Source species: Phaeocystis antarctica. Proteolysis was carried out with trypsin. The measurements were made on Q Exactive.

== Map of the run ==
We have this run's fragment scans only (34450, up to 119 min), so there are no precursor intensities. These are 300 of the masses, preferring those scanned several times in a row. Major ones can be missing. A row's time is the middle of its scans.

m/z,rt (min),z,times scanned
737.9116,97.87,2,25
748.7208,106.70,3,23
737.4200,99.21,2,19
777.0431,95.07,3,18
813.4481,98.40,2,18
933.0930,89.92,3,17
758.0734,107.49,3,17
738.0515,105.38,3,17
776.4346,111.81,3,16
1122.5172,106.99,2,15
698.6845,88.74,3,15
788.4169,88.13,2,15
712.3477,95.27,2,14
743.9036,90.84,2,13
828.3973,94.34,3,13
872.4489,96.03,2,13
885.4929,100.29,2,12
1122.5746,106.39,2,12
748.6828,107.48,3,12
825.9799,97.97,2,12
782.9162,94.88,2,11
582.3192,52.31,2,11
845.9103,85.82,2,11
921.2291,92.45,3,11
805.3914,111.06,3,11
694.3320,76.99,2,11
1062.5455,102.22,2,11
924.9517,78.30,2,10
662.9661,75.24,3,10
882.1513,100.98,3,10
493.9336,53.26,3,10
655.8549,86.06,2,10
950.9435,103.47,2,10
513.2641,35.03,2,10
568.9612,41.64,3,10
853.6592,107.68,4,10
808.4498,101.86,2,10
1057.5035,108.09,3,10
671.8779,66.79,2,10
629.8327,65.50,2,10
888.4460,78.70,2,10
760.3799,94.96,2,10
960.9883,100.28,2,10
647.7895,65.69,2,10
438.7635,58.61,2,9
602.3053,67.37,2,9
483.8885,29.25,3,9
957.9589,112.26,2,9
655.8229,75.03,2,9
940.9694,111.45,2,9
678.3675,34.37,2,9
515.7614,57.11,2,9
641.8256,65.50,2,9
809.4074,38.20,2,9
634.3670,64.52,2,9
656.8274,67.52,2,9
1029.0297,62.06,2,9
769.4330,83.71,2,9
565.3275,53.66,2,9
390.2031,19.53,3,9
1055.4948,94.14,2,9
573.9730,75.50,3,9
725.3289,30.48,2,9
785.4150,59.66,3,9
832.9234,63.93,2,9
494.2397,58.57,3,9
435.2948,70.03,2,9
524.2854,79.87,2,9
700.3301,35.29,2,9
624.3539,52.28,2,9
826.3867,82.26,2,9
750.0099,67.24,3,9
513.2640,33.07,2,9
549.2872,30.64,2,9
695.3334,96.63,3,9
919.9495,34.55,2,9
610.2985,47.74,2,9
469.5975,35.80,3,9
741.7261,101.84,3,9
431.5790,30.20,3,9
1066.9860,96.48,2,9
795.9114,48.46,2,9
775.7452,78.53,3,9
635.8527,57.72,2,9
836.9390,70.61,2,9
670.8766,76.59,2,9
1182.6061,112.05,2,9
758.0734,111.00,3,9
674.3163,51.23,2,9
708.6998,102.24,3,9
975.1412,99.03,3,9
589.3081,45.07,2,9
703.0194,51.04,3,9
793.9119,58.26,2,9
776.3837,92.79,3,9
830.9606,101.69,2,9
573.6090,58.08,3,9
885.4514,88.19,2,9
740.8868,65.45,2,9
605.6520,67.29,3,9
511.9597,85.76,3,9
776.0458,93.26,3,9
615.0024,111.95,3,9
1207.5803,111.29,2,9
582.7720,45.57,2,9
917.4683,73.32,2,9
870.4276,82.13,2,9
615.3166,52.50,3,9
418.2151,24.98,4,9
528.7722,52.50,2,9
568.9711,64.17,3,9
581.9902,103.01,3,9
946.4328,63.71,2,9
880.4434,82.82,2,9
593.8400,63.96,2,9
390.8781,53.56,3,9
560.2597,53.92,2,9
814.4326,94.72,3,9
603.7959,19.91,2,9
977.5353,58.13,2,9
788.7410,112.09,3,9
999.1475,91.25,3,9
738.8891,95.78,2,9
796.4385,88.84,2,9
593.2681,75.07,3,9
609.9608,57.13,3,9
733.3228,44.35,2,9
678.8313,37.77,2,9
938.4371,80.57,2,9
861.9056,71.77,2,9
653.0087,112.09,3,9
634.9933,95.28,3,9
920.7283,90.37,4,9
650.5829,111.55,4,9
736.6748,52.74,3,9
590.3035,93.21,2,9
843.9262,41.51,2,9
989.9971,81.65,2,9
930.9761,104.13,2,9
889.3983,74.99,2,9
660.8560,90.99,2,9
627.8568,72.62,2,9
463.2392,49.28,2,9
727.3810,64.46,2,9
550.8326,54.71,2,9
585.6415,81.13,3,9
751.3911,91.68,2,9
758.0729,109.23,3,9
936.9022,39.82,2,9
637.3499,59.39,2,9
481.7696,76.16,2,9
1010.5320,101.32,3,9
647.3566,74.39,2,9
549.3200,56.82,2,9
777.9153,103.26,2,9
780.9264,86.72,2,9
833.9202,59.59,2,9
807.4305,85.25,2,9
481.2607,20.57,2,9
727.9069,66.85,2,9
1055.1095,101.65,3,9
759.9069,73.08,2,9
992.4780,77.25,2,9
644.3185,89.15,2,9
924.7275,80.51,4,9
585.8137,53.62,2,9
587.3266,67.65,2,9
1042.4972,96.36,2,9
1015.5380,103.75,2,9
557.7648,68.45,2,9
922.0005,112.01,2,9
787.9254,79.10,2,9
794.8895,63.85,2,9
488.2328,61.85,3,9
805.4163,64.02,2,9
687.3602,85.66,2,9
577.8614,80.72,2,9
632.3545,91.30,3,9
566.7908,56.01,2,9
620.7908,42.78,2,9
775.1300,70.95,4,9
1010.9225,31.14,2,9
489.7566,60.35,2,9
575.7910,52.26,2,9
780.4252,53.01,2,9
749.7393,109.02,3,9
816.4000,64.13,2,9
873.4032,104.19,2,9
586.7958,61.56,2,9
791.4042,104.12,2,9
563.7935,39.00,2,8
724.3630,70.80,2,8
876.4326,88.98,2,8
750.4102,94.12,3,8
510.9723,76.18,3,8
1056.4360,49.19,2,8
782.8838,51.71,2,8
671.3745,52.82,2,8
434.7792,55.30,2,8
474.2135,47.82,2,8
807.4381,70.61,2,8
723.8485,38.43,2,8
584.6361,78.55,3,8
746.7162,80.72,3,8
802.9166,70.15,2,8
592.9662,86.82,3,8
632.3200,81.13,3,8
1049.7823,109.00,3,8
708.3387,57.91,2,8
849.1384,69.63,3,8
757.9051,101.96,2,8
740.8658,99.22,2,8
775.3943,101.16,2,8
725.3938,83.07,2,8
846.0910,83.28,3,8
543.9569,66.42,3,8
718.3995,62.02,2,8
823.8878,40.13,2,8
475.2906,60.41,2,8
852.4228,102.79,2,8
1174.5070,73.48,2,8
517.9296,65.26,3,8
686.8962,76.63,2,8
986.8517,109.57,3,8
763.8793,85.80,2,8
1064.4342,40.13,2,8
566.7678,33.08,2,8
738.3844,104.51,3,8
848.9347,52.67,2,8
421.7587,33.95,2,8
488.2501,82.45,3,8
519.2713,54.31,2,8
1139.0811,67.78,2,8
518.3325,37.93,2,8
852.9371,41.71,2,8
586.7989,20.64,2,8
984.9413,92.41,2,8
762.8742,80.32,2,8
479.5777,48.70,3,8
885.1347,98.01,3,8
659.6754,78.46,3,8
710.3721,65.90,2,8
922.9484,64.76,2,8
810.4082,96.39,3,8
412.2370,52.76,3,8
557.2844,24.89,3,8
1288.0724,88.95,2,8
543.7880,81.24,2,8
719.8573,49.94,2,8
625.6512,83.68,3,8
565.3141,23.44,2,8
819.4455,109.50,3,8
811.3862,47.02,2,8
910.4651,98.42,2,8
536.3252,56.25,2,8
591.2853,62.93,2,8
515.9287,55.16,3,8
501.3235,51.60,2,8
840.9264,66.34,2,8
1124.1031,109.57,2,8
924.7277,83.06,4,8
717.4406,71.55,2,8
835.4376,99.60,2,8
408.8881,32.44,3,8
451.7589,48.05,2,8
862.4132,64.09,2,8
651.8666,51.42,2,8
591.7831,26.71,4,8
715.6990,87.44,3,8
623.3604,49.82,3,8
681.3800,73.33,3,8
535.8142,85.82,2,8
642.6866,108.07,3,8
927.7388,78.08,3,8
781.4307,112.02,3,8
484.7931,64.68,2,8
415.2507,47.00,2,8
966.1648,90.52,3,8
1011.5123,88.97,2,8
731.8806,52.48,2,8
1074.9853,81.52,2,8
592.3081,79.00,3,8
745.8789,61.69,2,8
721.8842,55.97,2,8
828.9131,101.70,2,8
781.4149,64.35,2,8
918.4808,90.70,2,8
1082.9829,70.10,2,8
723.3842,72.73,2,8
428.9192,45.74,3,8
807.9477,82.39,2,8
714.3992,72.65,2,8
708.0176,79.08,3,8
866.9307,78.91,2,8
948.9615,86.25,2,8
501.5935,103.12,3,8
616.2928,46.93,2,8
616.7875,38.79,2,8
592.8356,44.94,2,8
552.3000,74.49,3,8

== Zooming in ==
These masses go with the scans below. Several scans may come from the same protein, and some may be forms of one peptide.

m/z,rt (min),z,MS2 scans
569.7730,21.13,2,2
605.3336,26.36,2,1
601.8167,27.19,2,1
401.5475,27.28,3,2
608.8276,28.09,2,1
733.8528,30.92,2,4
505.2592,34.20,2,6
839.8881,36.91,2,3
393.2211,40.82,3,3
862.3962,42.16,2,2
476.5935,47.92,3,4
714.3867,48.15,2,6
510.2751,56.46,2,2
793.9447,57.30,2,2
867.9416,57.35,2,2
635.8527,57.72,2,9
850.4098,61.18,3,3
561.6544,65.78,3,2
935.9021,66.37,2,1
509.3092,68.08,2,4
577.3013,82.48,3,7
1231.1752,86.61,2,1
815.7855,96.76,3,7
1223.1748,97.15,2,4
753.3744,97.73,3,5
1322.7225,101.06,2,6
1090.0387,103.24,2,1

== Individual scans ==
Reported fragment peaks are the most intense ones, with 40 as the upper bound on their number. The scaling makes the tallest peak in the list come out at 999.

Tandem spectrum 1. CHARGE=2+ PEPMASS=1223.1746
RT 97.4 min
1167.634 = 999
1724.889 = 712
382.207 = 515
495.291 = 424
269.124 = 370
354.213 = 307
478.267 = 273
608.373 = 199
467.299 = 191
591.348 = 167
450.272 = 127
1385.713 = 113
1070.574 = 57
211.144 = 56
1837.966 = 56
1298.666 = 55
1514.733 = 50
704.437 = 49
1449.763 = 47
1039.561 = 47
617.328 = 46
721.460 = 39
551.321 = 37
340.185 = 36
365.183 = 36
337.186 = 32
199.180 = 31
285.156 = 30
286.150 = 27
Best match: LIPGNILPLESMPPGTVVNQVEK (confidence 90%)
Protein: Ribosomal protein L2 C-terminal domain-containing protein (PANT1444_LOCUS7450, A0A7S0EFU0)
Matched peaks: 199.180: a2; 211.144: internal IP; 269.124: internal PGN; 285.156: internal GNI; 340.185: internal PLE; 382.207: internal IPGN; 467.299: a5; 478.267: b5-NH3; 495.291: b5; 551.321: internal PPGTVV; 591.348: b6-NH3; 608.373: b6; 617.328: y5; 704.437: b7-NH3; 721.460: b7; 1070.574: y10; 1167.634: y11; 1298.666: y12; 1385.713: y13; 1514.733: y14; 1724.889: y16; 1837.966: y17

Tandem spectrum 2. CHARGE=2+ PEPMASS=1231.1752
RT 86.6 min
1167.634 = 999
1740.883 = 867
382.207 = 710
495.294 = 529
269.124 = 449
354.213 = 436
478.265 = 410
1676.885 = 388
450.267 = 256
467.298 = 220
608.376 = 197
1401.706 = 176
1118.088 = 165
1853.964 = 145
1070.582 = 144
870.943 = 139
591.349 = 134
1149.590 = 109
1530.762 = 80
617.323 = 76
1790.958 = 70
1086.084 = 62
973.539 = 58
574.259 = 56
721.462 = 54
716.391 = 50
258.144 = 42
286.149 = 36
Against scan 1, the neutral mass is about 16.00 Da heavier. Recurring here: that scan's b5, b6, b7, y5, y10 and y11. Shifted by that mass: scan 1's y13 to 1401.706, y14 to 1530.762, y16 to 1740.883, y17 to 1853.964.
Best match: LIPGNILPLESM(ox)PPGTVVNQVEK (confidence 99%)
Protein: Ribosomal protein L2 C-terminal domain-containing protein (PANT1444_LOCUS7450, A0A7S0EFU0)
Matched peaks: 258.144: y2-H2O; 269.124: internal PGN; 382.207: internal IPGN; 467.298: a5; 478.265: b5-NH3; 495.294: b5; 591.349: b6-NH3; 608.376: b6; 617.323: y5; 716.391: y6; 721.462: b7; 870.943: y16²⁺; 973.539: y9; 1070.582: y10; 1086.084: y21-CH4SO²⁺; 1118.088: y21²⁺; 1167.634: y11; 1401.706: y13; 1530.762: y14; 1676.885: y16-CH4SO; 1740.883: y16; 1853.964: y17

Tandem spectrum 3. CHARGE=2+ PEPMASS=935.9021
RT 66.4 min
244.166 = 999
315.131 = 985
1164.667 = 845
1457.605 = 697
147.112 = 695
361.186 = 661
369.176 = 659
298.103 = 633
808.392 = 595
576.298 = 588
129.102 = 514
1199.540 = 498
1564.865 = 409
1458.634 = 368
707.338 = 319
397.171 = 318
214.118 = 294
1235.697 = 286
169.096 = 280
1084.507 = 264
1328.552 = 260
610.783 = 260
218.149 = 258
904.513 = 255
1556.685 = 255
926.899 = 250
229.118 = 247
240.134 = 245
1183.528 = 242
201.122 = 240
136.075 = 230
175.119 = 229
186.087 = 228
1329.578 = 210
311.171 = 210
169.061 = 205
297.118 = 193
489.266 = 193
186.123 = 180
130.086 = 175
Best match: QGEVEEDFETMSGDVAK (confidence 99%)
Protein: Uncharacterized protein (PANT1444_LOCUS9349, A0A7S0EKJ9)
Matched peaks: 129.102: y1-H2O; 130.086: y1-NH3; 147.112: y1; 169.061: b2-NH3; 186.087: b2; 201.122: y2-NH3; 218.149: y2; 229.118: internal EV; 297.118: b3-H2O; 298.103: b3-NH3; 315.131: b3; 397.171: b4-NH3; 489.266: y5; 576.298: y6; 707.338: y7; 808.392: y8; 926.899: parent-H2O²⁺; 1084.507: y10; 1199.540: y11; 1328.552: y12; 1457.605: y13; 1556.685: y14

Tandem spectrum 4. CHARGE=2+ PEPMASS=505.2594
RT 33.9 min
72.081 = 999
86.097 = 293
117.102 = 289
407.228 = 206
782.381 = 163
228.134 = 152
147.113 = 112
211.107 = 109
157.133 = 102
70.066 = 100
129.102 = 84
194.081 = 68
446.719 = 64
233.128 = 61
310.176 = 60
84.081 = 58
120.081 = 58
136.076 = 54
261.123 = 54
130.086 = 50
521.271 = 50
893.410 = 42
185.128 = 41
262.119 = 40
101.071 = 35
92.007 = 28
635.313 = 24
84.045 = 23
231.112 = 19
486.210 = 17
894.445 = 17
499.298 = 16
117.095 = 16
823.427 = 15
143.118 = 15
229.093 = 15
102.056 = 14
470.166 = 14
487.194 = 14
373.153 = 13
Best match: VQFNNPYK (confidence 99%)
Protein: Ribosomal protein L2 C-terminal domain-containing protein (PANT1444_LOCUS7450, A0A7S0EFU0)
Matched peaks: 70.066: immonium P; 72.081: immonium V; 84.045: immonium Q-NH3; 84.081: immonium K-NH3; 101.071: immonium Q; 120.081: immonium F; 129.102: y1-H2O; 130.086: y1-NH3; 136.076: immonium Y; 147.113: y1; 211.107: b2-NH3; 228.134: b2; 229.093: internal NN; 233.128: internal PY-CO; 261.123: internal PY; 262.119: internal FN; 310.176: y2; 407.228: y3; 521.271: y4; 635.313: y5; 782.381: y6; 893.410: y7-NH3

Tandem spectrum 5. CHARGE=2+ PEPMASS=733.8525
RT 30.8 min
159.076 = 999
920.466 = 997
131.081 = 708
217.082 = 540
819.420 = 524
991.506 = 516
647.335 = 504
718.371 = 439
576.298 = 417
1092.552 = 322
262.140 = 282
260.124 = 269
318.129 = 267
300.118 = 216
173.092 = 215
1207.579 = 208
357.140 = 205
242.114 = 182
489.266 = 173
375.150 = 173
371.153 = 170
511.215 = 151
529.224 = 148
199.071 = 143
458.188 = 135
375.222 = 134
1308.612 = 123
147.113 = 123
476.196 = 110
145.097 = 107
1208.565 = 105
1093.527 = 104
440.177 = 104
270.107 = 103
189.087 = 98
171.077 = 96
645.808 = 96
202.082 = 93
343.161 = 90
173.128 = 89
Best match: SATDTATTAASNLDK (confidence 99%)
Protein: Uncharacterized protein (PANT1444_LOCUS11665, A0A7S0HK19)
Matched peaks: 131.081: a2; 145.097: internal AT-CO; 147.113: y1; 159.076: b2; 173.092: internal AT; 189.087: internal TD-CO; 199.071: internal TD-H2O; 202.082: internal SN; 217.082: internal TD; 242.114: b3-H2O; 260.124: b3; 262.140: y2; 300.118: internal TDT-H2O; 318.129: internal TDT; 343.161: internal NLD; 357.140: b4-H2O; 375.150: b4; 375.222: y3; 458.188: b5-H2O; 476.196: b5; 489.266: y4; 529.224: b6-H2O; 576.298: y5; 645.808: y13-H2O²⁺; 647.335: y6; 718.371: y7; 819.420: y8; 920.466: y9; 991.506: y10; 1092.552: y11; 1207.579: y12

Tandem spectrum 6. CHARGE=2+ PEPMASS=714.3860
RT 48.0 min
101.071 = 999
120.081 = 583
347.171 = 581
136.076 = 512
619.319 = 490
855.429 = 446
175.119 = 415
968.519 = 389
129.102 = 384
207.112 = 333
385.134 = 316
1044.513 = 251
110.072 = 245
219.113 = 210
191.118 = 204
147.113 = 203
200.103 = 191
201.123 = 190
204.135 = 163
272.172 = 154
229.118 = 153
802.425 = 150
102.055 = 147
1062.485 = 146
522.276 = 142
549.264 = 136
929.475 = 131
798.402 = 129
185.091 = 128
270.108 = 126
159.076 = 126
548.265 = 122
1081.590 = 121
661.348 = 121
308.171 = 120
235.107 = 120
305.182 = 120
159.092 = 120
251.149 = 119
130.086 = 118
Best match: FAQIIGHIENTGK (confidence 99%)
Protein: Ribosomal protein L2 C-terminal domain-containing protein (PANT1444_LOCUS7450, A0A7S0EFU0)
Matched peaks: 101.071: immonium Q; 102.055: immonium E; 110.072: immonium H; 120.081: immonium F; 129.102: y1-H2O; 130.086: y1-NH3; 147.113: y1; 191.118: a2; 204.135: y2; 219.113: b2; 305.182: y3; 308.171: internal IGH; 347.171: b3; 548.265: y5; 661.348: y6; 798.402: y7; 855.429: y8; 968.519: y9; 1081.590: y10

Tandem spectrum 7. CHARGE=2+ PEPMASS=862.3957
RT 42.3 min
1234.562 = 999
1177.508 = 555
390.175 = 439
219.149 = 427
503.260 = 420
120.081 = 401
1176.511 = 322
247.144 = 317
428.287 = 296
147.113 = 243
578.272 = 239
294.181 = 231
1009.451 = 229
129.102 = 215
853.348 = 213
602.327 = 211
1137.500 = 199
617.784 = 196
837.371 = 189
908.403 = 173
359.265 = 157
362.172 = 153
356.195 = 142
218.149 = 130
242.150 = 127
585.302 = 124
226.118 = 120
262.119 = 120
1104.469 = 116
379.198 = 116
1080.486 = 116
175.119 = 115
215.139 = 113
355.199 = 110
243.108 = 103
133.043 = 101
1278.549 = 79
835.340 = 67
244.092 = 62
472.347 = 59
Best match: FVDQPGATAC(cam)VGGMTGR (confidence 99%)
Protein: RRM domain-containing protein (PANT1444_LOCUS18097, A0A7S0HYH2)
Matched peaks: 120.081: immonium F; 133.043: immonium C(cam); 175.119: y1; 219.149: a2; 226.118: internal QP; 244.092: internal DQ; 247.144: b2; 362.172: b3; 578.272: y6; 617.784: y13²⁺; 837.371: y8; 908.403: y9; 1009.451: y10; 1080.486: y11; 1137.500: y12; 1234.562: y13

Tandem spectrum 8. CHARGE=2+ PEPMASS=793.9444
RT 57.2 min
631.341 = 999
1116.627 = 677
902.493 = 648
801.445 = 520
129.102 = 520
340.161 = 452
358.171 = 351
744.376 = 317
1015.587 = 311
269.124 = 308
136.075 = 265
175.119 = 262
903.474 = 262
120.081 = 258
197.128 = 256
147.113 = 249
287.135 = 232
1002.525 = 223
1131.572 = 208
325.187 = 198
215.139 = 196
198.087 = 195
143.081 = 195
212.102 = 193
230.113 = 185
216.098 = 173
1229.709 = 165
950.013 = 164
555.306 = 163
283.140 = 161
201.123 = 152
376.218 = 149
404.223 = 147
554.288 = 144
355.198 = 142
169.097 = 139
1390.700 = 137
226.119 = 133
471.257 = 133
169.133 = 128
Best match: AAGSAITLTGLPSASAAK (confidence 99%)
Protein: Vesicle-fusing ATPase (PANT1444_LOCUS12954, A0A7S0EUH4)
Matched peaks: 129.102: y1-H2O; 143.081: b2; 147.113: y1; 197.128: internal IT-H2O; 198.087: internal AGS-H2O; 201.123: y2-NH3; 212.102: internal ASA-H2O; 215.139: internal IT; 216.098: internal AGS; 230.113: internal ASA; 269.124: b4-H2O; 287.135: b4; 340.161: b5-H2O; 355.198: internal GLPS; 358.171: b5; 376.218: y4; 471.257: b6; 554.288: b7-H2O; 631.341: y7; 801.445: y9; 902.493: y10; 1015.587: y11; 1116.627: y12; 1229.709: y13

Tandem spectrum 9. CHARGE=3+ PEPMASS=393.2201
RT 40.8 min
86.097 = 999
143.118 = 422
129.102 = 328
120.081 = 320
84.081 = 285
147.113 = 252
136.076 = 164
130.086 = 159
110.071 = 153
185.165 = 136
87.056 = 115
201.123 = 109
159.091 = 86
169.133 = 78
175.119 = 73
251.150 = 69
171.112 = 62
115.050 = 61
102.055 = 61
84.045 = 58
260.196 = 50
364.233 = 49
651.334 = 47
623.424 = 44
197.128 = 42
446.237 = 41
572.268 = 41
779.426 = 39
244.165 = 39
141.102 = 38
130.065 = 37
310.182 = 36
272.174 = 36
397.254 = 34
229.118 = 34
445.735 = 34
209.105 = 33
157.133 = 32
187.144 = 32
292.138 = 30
Best match: GLVEKDEFIK (confidence 99%)
Protein: Mesencephalic astrocyte-derived neurotrophic factor homolog (PANT1444_LOCUS14308, A0A7S0EWZ5)
Matched peaks: 84.045: immonium E-H2O; 84.081: immonium K-NH3; 86.097: immonium L/I; 102.055: immonium E; 120.081: immonium F; 129.102: y1-H2O; 130.086: y1-NH3; 143.118: a2; 147.113: y1; 171.112: b2; 201.123: internal VE-CO; 229.118: internal VE; 260.196: y2; 445.735: y7-H2O²⁺; 651.334: y5; 779.426: y6

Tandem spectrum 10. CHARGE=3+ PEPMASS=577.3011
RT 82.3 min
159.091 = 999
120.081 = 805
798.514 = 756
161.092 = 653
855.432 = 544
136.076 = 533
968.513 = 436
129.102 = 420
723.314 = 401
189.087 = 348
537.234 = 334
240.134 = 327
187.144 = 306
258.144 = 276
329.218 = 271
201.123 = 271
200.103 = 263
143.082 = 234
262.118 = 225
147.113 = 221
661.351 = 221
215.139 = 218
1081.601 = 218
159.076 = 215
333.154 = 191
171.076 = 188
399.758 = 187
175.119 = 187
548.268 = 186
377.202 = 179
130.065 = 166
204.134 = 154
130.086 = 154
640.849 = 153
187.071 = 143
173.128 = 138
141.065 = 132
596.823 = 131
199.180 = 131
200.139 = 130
Against scan 6, the neutral mass is about 302.12 Da heavier. Shared peaks include that scan's y1, y2, y5, y6, y8, y9 and y10.
Best match: TSGGFAQIIGHIENTGK (confidence 99%)
Protein: Ribosomal protein L2 C-terminal domain-containing protein (PANT1444_LOCUS7450, A0A7S0EFU0)
Matched peaks: 120.081: immonium F; 129.102: y1-H2O; 130.086: y1-NH3; 147.113: y1; 161.092: a2; 171.076: b2-H2O; 189.087: b2; 204.134: y2; 262.118: internal GGF; 333.154: internal GGFA; 548.268: y5; 596.823: y11-NH3²⁺; 640.849: y12²⁺; 661.351: y6; 855.432: y8; 968.513: y9; 1081.601: y10

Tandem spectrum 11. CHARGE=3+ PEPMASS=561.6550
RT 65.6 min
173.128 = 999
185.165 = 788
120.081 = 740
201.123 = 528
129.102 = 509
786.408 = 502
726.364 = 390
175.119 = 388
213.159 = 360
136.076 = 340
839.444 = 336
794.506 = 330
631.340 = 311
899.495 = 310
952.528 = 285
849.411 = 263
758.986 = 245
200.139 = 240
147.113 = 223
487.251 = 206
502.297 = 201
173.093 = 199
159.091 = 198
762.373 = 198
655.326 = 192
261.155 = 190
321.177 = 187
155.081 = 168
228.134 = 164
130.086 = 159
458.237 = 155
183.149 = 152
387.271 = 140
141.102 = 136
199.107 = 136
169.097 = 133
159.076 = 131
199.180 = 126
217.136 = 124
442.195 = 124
Best match: LVATATNLISQLHSSK (confidence 90%)
Protein: Vesicle-fusing ATPase (PANT1444_LOCUS12954, A0A7S0EUH4)
Matched peaks: 129.102: y1-H2O; 130.086: y1-NH3; 147.113: y1; 185.165: a2; 213.159: b2; 321.177: y3; 458.237: y4; 786.408: y7; 899.495: y8

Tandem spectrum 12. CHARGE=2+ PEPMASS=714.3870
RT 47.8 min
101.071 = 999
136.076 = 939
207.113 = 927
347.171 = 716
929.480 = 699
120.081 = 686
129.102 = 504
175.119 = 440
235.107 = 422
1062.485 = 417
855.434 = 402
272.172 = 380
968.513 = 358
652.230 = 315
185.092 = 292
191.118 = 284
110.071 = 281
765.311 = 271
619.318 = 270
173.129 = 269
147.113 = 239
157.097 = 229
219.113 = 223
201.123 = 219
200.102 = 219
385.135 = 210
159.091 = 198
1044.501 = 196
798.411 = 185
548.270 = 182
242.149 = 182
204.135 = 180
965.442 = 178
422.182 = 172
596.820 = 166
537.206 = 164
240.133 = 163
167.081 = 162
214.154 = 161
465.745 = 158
Same precursor as scan 6 and at about the same time. The peaks in common include scan 6's b2, b3, y1, y2, y5, y7, y8 and y9.
Best match: FAQIIGHIENTGK (confidence 99%)
Protein: Ribosomal protein L2 C-terminal domain-containing protein (PANT1444_LOCUS7450, A0A7S0EFU0)
Matched peaks: 101.071: immonium Q; 110.071: immonium H; 120.081: immonium F; 129.102: y1-H2O; 147.113: y1; 191.118: a2; 204.135: y2; 219.113: b2; 347.171: b3; 548.270: y5; 596.820: y11-NH3²⁺; 798.411: y7; 855.434: y8; 968.513: y9

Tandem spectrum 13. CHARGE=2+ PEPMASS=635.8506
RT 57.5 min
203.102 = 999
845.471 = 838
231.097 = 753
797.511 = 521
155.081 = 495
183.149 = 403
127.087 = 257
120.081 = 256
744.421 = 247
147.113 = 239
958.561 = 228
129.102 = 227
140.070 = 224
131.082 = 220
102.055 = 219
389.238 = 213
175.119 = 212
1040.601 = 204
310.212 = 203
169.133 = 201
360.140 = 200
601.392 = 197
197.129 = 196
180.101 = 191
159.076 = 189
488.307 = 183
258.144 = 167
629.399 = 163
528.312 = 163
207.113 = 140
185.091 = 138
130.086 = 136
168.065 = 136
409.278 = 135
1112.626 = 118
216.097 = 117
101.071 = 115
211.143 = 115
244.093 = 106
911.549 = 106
Best match: TEENPVLVLEK (confidence 99%)
Protein: Ribosomal protein S7 (rps7, G9FI85)
Matched peaks: 102.055: immonium E; 129.102: y1-H2O; 130.086: y1-NH3; 147.113: y1; 203.102: a2; 231.097: b2; 258.144: y2-H2O; 310.212: internal PVL; 360.140: b3; 389.238: y3; 409.278: internal PVLV; 488.307: y4; 601.392: y5; 797.511: y7; 911.549: y8; 1040.601: y9

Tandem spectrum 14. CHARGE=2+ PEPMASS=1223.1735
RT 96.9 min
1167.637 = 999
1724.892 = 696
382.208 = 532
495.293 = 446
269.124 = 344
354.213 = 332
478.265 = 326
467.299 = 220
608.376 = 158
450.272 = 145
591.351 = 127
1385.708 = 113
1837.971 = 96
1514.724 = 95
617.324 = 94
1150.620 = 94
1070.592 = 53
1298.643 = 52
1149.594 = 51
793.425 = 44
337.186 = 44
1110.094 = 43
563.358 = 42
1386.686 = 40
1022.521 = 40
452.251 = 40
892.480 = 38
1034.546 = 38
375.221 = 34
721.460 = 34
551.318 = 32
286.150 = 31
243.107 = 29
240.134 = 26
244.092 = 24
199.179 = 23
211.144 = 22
Same precursor as scan 1. Recurring here: scan 1's b6, b7, y5, y10, y11, y13, y16 and y17.
Best match: LIPGNILPLESMPPGTVVNQVEK (confidence 90%)
Protein: Ribosomal protein L2 C-terminal domain-containing protein (PANT1444_LOCUS7450, A0A7S0EFU0)
Matched peaks: 199.179: a2; 211.144: internal IP; 243.107: internal NQ; 269.124: internal PGN; 375.221: y3; 382.208: internal IPGN; 452.251: internal PPGTV; 467.299: a5; 478.265: b5-NH3; 495.293: b5; 551.318: internal PPGTVV; 591.351: b6-NH3; 608.376: b6; 617.324: y5; 721.460: b7; 1070.592: y10; 1110.094: y21²⁺; 1150.620: y11-NH3; 1167.637: y11; 1385.708: y13; 1724.892: y16; 1837.971: y17

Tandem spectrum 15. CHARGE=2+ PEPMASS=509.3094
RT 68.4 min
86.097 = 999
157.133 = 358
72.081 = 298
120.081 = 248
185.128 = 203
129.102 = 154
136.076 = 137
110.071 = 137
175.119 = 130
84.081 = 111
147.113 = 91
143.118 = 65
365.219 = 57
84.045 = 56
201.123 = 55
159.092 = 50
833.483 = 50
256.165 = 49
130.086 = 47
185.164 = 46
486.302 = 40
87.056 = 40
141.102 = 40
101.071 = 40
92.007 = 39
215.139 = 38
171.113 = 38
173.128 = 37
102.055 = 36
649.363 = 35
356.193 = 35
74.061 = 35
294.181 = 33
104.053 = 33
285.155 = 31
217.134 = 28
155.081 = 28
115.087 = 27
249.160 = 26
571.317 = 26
Best match: ALALNGIAFK (confidence 99%)
Protein: RRM domain-containing protein (PANT1444_LOCUS18097, A0A7S0HYH2)
Matched peaks: 84.081: immonium K-NH3; 86.097: immonium L/I; 87.056: immonium N; 120.081: immonium F; 129.102: y1-H2O; 130.086: y1-NH3; 143.118: internal GI-CO; 147.113: y1; 157.133: a2; 171.113: internal GI; 185.128: b2; 256.165: b3; 285.155: internal LNG; 294.181: y2; 356.193: internal ALNG; 365.219: y3; 649.363: y6; 833.483: y8

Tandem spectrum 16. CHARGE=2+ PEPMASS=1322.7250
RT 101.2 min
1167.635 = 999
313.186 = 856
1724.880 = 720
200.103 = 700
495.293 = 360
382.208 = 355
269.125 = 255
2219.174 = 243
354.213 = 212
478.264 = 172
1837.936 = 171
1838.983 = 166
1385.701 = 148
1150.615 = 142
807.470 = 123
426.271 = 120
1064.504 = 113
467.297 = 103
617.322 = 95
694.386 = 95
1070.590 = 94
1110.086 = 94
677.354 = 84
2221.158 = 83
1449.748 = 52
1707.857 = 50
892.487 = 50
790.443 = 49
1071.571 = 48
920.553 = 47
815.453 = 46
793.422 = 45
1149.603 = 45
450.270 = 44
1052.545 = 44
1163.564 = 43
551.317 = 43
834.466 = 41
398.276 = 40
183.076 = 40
Relative to scan 1, this peptide measures about 199.10 Da heavier. The peaks in common include scan 1's y5, y10, y11, y13 and y16. Shifted by that mass: scan 1's b5 to 694.386 (b7 here), b6 to 807.470 (b8 here), b7 to 920.553 (b9 here).
Best match: AQLIPGNILPLESMPPGTVVNQVEK (confidence 90%)
Protein: Ribosomal protein L2 C-terminal domain-containing protein (PANT1444_LOCUS7450, A0A7S0EFU0)
Matched peaks: 183.076: b2-NH3; 200.103: b2; 269.125: internal PGN; 313.186: b3; 382.208: internal IPGN; 398.276: a4; 426.271: b4; 495.293: internal PGNIL; 551.317: internal PPGTVV; 617.322: y5; 677.354: b7-NH3; 694.386: b7; 790.443: b8-NH3; 807.470: b8; 815.453: y7; 920.553: b9; 1052.545: y20-H2O²⁺; 1070.590: y10; 1110.086: y21²⁺; 1150.615: y11-NH3; 1167.635: y11; 1385.701: y13; 1707.857: y16-NH3; 1724.880: y16; 2219.174: y21

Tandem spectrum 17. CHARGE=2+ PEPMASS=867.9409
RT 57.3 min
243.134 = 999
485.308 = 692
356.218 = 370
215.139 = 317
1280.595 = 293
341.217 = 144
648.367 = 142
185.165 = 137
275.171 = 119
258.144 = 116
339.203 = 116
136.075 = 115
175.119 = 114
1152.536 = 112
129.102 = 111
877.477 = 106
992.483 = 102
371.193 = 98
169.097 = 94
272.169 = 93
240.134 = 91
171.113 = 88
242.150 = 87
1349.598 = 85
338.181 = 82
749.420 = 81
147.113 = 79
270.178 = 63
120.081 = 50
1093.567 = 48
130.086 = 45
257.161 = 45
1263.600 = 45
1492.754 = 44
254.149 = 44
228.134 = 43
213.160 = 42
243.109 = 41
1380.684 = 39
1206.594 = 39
Best match: IELVGAC(cam)DGATYPIQK (confidence 99%)
Protein: asparagine--tRNA ligase (PANT1444_LOCUS1679, A0A7S0DYW5)
Matched peaks: 129.102: y1-H2O; 130.086: y1-NH3; 136.075: immonium Y; 147.113: y1; 185.165: internal LV-CO; 213.160: internal LV; 215.139: a2; 228.134: internal VGA; 242.150: internal IQ; 243.134: b2; 257.161: y2-H2O; 258.144: y2-NH3; 275.171: y2; 339.203: internal PIQ; 341.217: internal LVGA; 356.218: b3; 485.308: y4; 648.367: y5; 749.420: y6; 877.477: y8; 1152.536: y10; 1280.595: y12; 1492.754: y14

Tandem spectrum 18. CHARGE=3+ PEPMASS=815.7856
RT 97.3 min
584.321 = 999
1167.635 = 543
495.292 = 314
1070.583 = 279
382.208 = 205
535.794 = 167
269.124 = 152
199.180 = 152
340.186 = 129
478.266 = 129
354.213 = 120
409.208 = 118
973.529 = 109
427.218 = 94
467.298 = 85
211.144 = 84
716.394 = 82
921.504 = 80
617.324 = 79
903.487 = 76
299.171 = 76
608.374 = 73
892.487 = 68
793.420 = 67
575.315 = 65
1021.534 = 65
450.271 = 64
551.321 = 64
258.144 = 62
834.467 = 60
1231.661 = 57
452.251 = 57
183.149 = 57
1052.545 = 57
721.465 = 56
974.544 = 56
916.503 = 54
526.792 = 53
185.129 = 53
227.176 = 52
Same neutral mass as scan 1, at another charge and at about the same time. Shared peaks include that scan's b5, b6, b7, y5, y10 and y11.
Best match: LIPGNILPLESMPPGTVVNQVEK (confidence 90%)
Protein: Ribosomal protein L2 C-terminal domain-containing protein (PANT1444_LOCUS7450, A0A7S0EFU0)
Matched peaks: 183.149: internal IP-CO; 199.180: a2; 211.144: internal IP; 227.176: b2; 258.144: y2-H2O; 269.124: internal PGN; 340.186: internal PLE; 382.208: internal IPGN; 427.218: internal PLES; 452.251: internal PPGTV; 467.298: a5; 478.266: b5-NH3; 495.292: b5; 526.792: y10-H2O²⁺; 535.794: y10²⁺; 551.321: internal PPGTVV; 575.315: y11-H2O²⁺; 584.321: y11²⁺; 608.374: b6; 617.324: y5; 716.394: y6; 721.465: b7; 916.503: y8; 973.529: y9; 1070.583: y10; 1167.635: y11

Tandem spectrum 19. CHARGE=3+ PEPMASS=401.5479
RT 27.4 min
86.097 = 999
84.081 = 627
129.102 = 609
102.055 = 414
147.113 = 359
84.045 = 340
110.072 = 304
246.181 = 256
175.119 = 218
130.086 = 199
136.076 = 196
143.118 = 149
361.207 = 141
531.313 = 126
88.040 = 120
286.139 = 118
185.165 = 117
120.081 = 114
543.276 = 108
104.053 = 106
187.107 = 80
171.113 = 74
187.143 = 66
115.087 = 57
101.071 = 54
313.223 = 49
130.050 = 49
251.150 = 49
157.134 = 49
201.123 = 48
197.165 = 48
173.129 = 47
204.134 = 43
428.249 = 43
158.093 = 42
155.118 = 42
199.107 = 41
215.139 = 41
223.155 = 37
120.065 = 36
Best match: KIADDEGIDVK (confidence 99%)
Protein: Mesencephalic astrocyte-derived neurotrophic factor homolog (PANT1444_LOCUS14308, A0A7S0EWZ5)
Matched peaks: 84.045: immonium E-H2O; 84.081: immonium K-NH3; 86.097: immonium L/I; 88.040: immonium D; 102.055: immonium E; 129.102: y1-H2O; 130.086: y1-NH3; 147.113: y1; 246.181: y2; 286.139: internal GID; 313.223: b3; 361.207: y3; 428.249: b4; 531.313: y5; 543.276: b5

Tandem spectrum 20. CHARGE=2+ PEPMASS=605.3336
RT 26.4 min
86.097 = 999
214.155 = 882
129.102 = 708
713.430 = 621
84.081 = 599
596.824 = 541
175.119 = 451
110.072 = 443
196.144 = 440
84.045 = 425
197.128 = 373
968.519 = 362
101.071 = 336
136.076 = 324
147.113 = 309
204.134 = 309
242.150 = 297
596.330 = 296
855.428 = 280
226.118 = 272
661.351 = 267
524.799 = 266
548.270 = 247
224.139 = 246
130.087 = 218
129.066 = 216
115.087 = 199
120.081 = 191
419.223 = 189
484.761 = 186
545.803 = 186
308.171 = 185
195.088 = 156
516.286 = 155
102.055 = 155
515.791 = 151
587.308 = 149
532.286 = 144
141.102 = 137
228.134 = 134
Relative to scan 6, the neutral mass is about 218.10 Da lighter. Shared peaks include that scan's y1, y2, y5, y6, y8 and y9.
Best match: QIIGHIENTGK (confidence 99%)
Protein: Ribosomal protein L2 C-terminal domain-containing protein (PANT1444_LOCUS7450, A0A7S0EFU0)
Matched peaks: 84.045: immonium E-H2O; 84.081: immonium K-NH3; 86.097: immonium L/I; 101.071: a1; 102.055: immonium E; 110.072: immonium H; 129.102: y1-H2O; 130.087: y1-NH3; 147.113: y1; 195.088: internal GH; 204.134: y2; 214.155: a2; 224.139: b2-H2O; 242.150: b2; 308.171: internal IGH; 419.223: y4; 484.761: y9²⁺; 532.286: b10²⁺; 548.270: y5; 596.330: parent-H2O²⁺; 596.824: parent-NH3²⁺; 661.351: y6; 855.428: y8; 968.519: y9

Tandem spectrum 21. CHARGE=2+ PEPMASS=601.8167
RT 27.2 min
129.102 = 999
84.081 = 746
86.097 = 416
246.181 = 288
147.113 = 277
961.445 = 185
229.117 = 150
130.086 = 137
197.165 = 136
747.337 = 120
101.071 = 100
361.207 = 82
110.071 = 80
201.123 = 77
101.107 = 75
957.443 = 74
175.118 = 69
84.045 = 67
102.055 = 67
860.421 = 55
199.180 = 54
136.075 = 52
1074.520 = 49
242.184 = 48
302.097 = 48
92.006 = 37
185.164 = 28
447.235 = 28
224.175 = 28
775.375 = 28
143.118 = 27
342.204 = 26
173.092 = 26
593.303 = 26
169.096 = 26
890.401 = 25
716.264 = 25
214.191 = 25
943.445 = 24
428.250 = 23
The same neutral mass as scan 19, in a different charge state and at about the same time. Recurring here: that scan's b4, y1, y2 and y3.
Best match: KIADDEGIDVK (confidence 99%)
Protein: Mesencephalic astrocyte-derived neurotrophic factor homolog (PANT1444_LOCUS14308, A0A7S0EWZ5)
Matched peaks: 84.045: immonium E-H2O; 84.081: immonium K-NH3; 86.097: immonium L/I; 101.107: a1; 102.055: immonium E; 129.102: y1-H2O; 130.086: y1-NH3; 147.113: y1; 214.191: a2; 224.175: b2-H2O; 242.184: b2; 246.181: y2; 302.097: internal ADD; 361.207: y3; 428.250: b4; 593.303: parent-NH3²⁺; 775.375: y7; 890.401: y8; 943.445: y9-H2O; 957.443: b9; 961.445: y9; 1074.520: y10

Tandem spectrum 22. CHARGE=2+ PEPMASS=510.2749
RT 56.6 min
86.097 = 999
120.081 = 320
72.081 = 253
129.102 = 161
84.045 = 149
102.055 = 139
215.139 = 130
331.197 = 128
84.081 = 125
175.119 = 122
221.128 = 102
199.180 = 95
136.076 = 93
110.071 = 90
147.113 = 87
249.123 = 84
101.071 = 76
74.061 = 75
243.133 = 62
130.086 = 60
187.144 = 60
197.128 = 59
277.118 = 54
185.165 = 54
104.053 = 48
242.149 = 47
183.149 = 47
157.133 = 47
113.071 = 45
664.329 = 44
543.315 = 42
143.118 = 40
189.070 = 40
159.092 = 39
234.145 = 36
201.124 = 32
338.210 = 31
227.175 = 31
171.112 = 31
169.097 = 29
Best match: ELLAFDPSK (confidence 99%)
Protein: Helicase C-terminal domain-containing protein (PANT1444_LOCUS1989, A0A7S0DZN6)
Matched peaks: 84.045: immonium E-H2O; 84.081: immonium K-NH3; 86.097: immonium L/I; 102.055: a1; 120.081: immonium F; 129.102: y1-H2O; 130.086: y1-NH3; 147.113: y1; 199.180: internal LL-CO; 215.139: a2; 227.175: internal LL; 234.145: y2; 243.133: b2; 331.197: y3; 338.210: b3-H2O; 664.329: y6

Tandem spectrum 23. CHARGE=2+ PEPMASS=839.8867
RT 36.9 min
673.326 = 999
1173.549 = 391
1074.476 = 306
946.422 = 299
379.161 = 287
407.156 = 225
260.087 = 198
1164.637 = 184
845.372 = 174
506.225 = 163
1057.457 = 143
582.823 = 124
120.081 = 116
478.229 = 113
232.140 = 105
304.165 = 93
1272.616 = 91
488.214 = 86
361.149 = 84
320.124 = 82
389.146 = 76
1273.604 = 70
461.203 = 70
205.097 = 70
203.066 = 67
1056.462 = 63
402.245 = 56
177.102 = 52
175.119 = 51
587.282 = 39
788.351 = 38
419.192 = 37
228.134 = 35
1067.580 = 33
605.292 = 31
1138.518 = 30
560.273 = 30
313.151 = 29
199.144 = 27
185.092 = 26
Best match: SDGFVVQTGDPSQEGR (confidence 99%)
Protein: peptidylprolyl isomerase (PANT1444_LOCUS7498, A0A7S0EE94)
Matched peaks: 120.081: immonium F; 175.119: y1; 177.102: internal GF-CO; 185.092: internal PS; 199.144: internal VV; 203.066: b2; 205.097: internal GF; 228.134: internal VQ; 232.140: y2; 260.087: b3; 304.165: internal GFV; 313.151: internal PSQ; 320.124: internal DGF; 379.161: a4; 389.146: b4-H2O; 407.156: b4; 419.192: internal DGFV; 478.229: a5; 488.214: b5-H2O; 506.225: b5; 587.282: y11²⁺; 605.292: b6; 673.326: y6; 788.351: y7; 845.372: y8; 946.422: y9; 1056.462: y10-H2O; 1057.457: y10-NH3; 1074.476: y10; 1173.549: y11; 1272.616: y12

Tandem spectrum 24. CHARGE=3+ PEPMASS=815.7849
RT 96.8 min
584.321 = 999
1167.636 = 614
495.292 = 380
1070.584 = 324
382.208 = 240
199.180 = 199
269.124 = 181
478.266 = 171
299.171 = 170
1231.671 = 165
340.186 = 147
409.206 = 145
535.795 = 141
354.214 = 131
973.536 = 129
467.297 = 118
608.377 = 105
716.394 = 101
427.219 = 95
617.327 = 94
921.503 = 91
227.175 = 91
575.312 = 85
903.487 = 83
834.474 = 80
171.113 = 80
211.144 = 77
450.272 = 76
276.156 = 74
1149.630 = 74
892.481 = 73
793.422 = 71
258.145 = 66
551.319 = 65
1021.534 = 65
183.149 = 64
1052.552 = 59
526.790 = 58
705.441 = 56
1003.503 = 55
Same neutral mass as scan 14, in a different charge state and at about the same time. Recurring here: scan 14's b5, b6, y5, y10 and y11.
Best match: LIPGNILPLESMPPGTVVNQVEK (confidence 90%)
Protein: Ribosomal protein L2 C-terminal domain-containing protein (PANT1444_LOCUS7450, A0A7S0EFU0)
Matched peaks: 183.149: internal IP-CO; 199.180: a2; 211.144: internal IP; 227.175: b2; 258.145: y2-H2O; 269.124: internal PGN; 276.156: y2; 340.186: internal PLE; 382.208: internal IPGN; 427.219: internal PLES; 467.297: a5; 478.266: b5-NH3; 495.292: b5; 526.790: y10-H2O²⁺; 535.795: y10²⁺; 551.319: internal PPGTVV; 575.312: y11-H2O²⁺; 584.321: y11²⁺; 608.377: b6; 617.327: y5; 716.394: y6; 973.536: y9; 1052.552: y20-H2O²⁺; 1070.584: y10; 1149.630: y11-H2O; 1167.636: y11

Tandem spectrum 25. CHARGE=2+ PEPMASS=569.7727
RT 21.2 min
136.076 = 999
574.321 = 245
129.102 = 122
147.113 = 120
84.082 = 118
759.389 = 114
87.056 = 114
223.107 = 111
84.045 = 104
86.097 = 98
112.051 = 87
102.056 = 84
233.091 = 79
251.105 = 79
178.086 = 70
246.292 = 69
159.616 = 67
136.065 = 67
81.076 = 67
Best match: YSENAGEAAVK (confidence 90%)
Protein: Uncharacterized protein (PANT1444_LOCUS11665, A0A7S0HK19)
Matched peaks: 84.045: immonium E-H2O; 84.082: immonium K-NH3; 87.056: immonium N; 102.056: immonium E; 129.102: y1-H2O; 136.076: immonium Y; 147.113: y1; 223.107: a2; 233.091: b2-H2O; 251.105: b2; 574.321: y6; 759.389: y8

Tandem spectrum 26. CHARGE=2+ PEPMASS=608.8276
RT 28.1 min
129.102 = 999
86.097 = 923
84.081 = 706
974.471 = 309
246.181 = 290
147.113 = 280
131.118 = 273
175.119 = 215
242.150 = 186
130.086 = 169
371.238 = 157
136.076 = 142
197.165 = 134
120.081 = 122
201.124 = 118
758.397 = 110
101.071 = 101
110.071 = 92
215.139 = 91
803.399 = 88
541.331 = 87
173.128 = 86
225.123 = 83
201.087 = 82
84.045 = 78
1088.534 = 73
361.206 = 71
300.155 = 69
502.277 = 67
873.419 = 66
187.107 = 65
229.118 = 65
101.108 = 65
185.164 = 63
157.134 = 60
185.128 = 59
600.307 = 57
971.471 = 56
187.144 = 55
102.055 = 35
Best match: no confident match

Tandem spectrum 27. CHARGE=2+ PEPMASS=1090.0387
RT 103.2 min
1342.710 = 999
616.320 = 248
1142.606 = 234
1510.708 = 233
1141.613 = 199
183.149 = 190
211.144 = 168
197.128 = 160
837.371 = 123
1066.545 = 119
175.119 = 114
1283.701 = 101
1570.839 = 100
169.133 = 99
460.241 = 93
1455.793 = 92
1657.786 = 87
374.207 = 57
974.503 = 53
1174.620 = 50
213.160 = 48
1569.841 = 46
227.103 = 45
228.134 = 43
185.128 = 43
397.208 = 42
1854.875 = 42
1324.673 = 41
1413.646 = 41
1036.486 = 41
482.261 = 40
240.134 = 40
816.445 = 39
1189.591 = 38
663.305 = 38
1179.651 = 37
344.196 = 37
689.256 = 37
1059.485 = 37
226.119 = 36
Best match: SSGSSGFNIPASLASSIPSWAR (confidence 90%)
Protein: Protein kinase domain-containing protein (PANT1444_LOCUS18765, A0A7S0I089)
Matched peaks: 175.119: y1; 183.149: internal IP-CO; 185.128: internal LA; 211.144: internal IP; 228.134: internal NI; 616.320: y5; 837.371: b9; 974.503: y9; 1174.620: y11; 1342.710: y13; 1455.793: y14; 1569.841: y15

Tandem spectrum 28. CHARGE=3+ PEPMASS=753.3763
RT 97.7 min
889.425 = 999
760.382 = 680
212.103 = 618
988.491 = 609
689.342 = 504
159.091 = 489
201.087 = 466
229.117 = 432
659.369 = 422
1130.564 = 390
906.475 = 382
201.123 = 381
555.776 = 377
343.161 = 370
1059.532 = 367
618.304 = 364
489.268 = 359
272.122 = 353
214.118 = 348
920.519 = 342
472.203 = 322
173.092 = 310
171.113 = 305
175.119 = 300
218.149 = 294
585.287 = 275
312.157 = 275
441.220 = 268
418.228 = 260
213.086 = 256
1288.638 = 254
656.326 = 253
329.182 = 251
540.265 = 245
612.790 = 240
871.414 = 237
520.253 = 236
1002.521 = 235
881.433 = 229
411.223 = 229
Best match: AAAEELAATAASAAAVEAAEAAEAK (confidence 99%)
Protein: Uncharacterized protein (PANT1444_LOCUS1936, A0A7S0H7E6)
Matched peaks: 171.113: internal AV; 173.092: internal AT; 201.087: internal AE; 201.123: y2-NH3; 214.118: b3; 218.149: y2; 229.117: internal VE; 272.122: internal AAE; 329.182: y3-H2O; 343.161: b4; 418.228: y4; 472.203: b5; 489.268: y5; 585.287: b6; 618.304: y6; 656.326: b7; 689.342: y7; 760.382: y8; 871.414: y9-H2O; 881.433: b10-H2O; 889.425: y9; 988.491: y10; 1059.532: y11; 1130.564: y12; 1288.638: y14

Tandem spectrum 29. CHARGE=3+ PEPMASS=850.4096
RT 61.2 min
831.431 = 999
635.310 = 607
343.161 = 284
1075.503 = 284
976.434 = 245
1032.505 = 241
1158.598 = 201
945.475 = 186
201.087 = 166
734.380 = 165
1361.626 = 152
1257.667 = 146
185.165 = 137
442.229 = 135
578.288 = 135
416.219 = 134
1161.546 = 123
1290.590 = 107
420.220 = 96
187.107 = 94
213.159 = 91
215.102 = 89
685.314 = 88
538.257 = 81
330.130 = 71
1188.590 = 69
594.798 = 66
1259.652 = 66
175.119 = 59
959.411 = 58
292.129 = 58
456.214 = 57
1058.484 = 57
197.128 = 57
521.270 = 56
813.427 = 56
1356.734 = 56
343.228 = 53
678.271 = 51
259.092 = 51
Best match: W(diox)VGSGVGC(cam)SKVPDLQGVQLMEDR (confidence 35%) or anything else (confidence 65%)
Protein: Malate synthase C-terminal domain-containing protein (PANT1444_LOCUS19738, A0A7S0I2G9), if the peptide is right
Matched peaks: 175.119: y1; 201.087: y3-H2O²⁺; 538.257: y9²⁺; 594.798: y10²⁺; 1058.484: y9-NH3; 1075.503: y9; 1188.590: y10

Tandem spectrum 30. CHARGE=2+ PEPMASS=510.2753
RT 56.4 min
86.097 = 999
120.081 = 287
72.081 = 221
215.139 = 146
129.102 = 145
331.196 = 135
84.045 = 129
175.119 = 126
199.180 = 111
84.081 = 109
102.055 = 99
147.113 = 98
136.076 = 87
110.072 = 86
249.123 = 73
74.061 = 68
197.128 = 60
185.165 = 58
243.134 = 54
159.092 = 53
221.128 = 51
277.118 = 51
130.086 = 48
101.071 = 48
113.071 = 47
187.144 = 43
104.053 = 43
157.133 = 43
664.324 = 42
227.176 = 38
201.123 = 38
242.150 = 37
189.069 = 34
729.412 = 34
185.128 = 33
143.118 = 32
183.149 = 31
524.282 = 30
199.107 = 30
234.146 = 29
The same precursor as scan 22 and at about the same time. Shared peaks include that scan's b2, y1, y2, y3 and y6.
Best match: ELLAFDPSK (confidence 99%)
Protein: Helicase C-terminal domain-containing protein (PANT1444_LOCUS1989, A0A7S0DZN6)
Matched peaks: 84.045: immonium E-H2O; 84.081: immonium K-NH3; 86.097: immonium L/I; 102.055: a1; 120.081: immonium F; 129.102: y1-H2O; 130.086: y1-NH3; 147.113: y1; 157.133: internal LA-CO; 185.128: internal LA; 199.180: internal LL-CO; 215.139: a2; 227.176: internal LL; 234.146: y2; 243.134: b2; 331.196: y3; 664.324: y6

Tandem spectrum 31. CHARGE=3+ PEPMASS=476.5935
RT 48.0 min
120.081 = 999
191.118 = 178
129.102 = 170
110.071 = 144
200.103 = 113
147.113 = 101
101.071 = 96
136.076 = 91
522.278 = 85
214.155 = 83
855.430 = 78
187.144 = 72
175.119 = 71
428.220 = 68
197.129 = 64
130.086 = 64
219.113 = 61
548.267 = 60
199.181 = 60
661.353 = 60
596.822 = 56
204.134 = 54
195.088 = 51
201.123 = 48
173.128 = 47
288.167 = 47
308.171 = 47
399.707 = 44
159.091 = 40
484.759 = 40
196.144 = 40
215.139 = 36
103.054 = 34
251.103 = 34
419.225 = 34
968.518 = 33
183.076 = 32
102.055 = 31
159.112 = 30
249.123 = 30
The same neutral mass as scan 12, in a different charge state and at about the same time. The peaks in common include scan 12's b2, y1, y2, y5, y8 and y9.
Best match: FAQIIGHIENTGK (confidence 99%)
Protein: Ribosomal protein L2 C-terminal domain-containing protein (PANT1444_LOCUS7450, A0A7S0EFU0)
Matched peaks: 101.071: immonium Q; 102.055: immonium E; 110.071: immonium H; 120.081: immonium F; 129.102: y1-H2O; 130.086: y1-NH3; 147.113: y1; 191.118: a2; 195.088: internal GH; 200.103: internal AQ; 204.134: y2; 219.113: b2; 308.171: internal IGH; 399.707: y7²⁺; 419.225: y4; 428.220: y8²⁺; 484.759: y9²⁺; 548.267: y5; 596.822: y11-NH3²⁺; 661.353: y6; 855.430: y8; 968.518: y9

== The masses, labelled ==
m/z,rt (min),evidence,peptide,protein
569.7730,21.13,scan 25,YSENAGEAAVK,Uncharacterized protein (A0A7S0HK19)
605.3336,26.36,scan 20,QIIGHIENTGK,Ribosomal protein L2 C-terminal domain-containing protein (A0A7S0EFU0)
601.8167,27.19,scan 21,KIADDEGIDVK,Mesencephalic astrocyte-derived neurotrophic factor homolog (A0A7S0EWZ5)
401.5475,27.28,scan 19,KIADDEGIDVK,Mesencephalic astrocyte-derived neurotrophic factor homolog (A0A7S0EWZ5)
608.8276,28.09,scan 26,not assigned,-
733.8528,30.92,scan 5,SATDTATTAASNLDK,Uncharacterized protein (A0A7S0HK19)
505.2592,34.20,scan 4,VQFNNPYK,Ribosomal protein L2 C-terminal domain-containing protein (A0A7S0EFU0)
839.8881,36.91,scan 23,SDGFVVQTGDPSQEGR,peptidylprolyl isomerase (A0A7S0EE94)
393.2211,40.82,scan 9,GLVEKDEFIK,Mesencephalic astrocyte-derived neurotrophic factor homolog (A0A7S0EWZ5)
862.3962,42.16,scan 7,FVDQPGATAC(cam)VGGMTGR,RRM domain-containing protein (A0A7S0HYH2)
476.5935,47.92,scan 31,FAQIIGHIENTGK,Ribosomal protein L2 C-terminal domain-containing protein (A0A7S0EFU0)
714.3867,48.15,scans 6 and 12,FAQIIGHIENTGK,Ribosomal protein L2 C-terminal domain-containing protein (A0A7S0EFU0)
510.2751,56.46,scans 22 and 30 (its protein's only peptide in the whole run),ELLAFDPSK,Helicase C-terminal domain-containing protein (A0A7S0DZN6) (rests on one peptide)
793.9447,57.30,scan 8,AAGSAITLTGLPSASAAK,Vesicle-fusing ATPase (A0A7S0EUH4)
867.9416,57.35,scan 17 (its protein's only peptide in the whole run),IELVGAC(cam)DGATYPIQK,asparagine--tRNA ligase (A0A7S0DYW5) (rests on one peptide)
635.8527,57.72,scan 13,TEENPVLVLEK,rps7
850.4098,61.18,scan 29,W(diox)VGSGVGC(cam)SKVPDLQGVQLMEDR (only a guess),"Malate synthase C-terminal domain-containing protein (A0A7S0I2G9), if the peptide is right"
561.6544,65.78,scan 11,LVATATNLISQLHSSK,Vesicle-fusing ATPase (A0A7S0EUH4)
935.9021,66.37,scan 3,QGEVEEDFETMSGDVAK,Uncharacterized protein (A0A7S0EKJ9)
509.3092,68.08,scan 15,ALALNGIAFK,RRM domain-containing protein (A0A7S0HYH2)
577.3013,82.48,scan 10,TSGGFAQIIGHIENTGK,Ribosomal protein L2 C-terminal domain-containing protein (A0A7S0EFU0)
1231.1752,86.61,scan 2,LIPGNILPLESM(ox)PPGTVVNQVEK,Ribosomal protein L2 C-terminal domain-containing protein (A0A7S0EFU0)
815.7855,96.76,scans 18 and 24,LIPGNILPLESMPPGTVVNQVEK,Ribosomal protein L2 C-terminal domain-containing protein (A0A7S0EFU0)
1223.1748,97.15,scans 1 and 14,LIPGNILPLESMPPGTVVNQVEK,Ribosomal protein L2 C-terminal domain-containing protein (A0A7S0EFU0)
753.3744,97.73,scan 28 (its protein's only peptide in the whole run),AAAEELAATAASAAAVEAAEAAEAK,Uncharacterized protein (A0A7S0H7E6) (rests on one peptide)
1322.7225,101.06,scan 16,AQLIPGNILPLESMPPGTVVNQVEK,Ribosomal protein L2 C-terminal domain-containing protein (A0A7S0EFU0)
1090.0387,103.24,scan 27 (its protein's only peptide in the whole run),SSGSSGFNIPASLASSIPSWAR,Protein kinase domain-containing protein (A0A7S0I089) (rests on one peptide)

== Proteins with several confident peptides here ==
- Scans 1, 2, 4, 6, 10, 12, 14, 16, 18, 20, 24 and 31: 6 peptides of Ribosomal protein L2 C-terminal domain-containing protein (PANT1444_LOCUS7450, A0A7S0EFU0). These scans cover residues 68-75, 101-125 and 136-152 of its 265 residues.
- Scans 5 and 25: 2 peptides of Uncharacterized protein (PANT1444_LOCUS11665, A0A7S0HK19). These scans cover residues 101-111 and 131-145 of its 190 residues.
- Scans 7 and 15: 2 peptides of RRM domain-containing protein (PANT1444_LOCUS18097, A0A7S0HYH2). These scans cover residues 138-147 and 369-385 of its 405 residues.
- Scans 8 and 11: 2 peptides of Vesicle-fusing ATPase (PANT1444_LOCUS12954, A0A7S0EUH4). These scans cover residues 187-204 and 513-528 of its 772 residues.
- Scans 9, 19 and 21: 2 peptides of Mesencephalic astrocyte-derived neurotrophic factor homolog (PANT1444_LOCUS14308, A0A7S0EWZ5). These scans cover residues 147-167 of its 179 residues.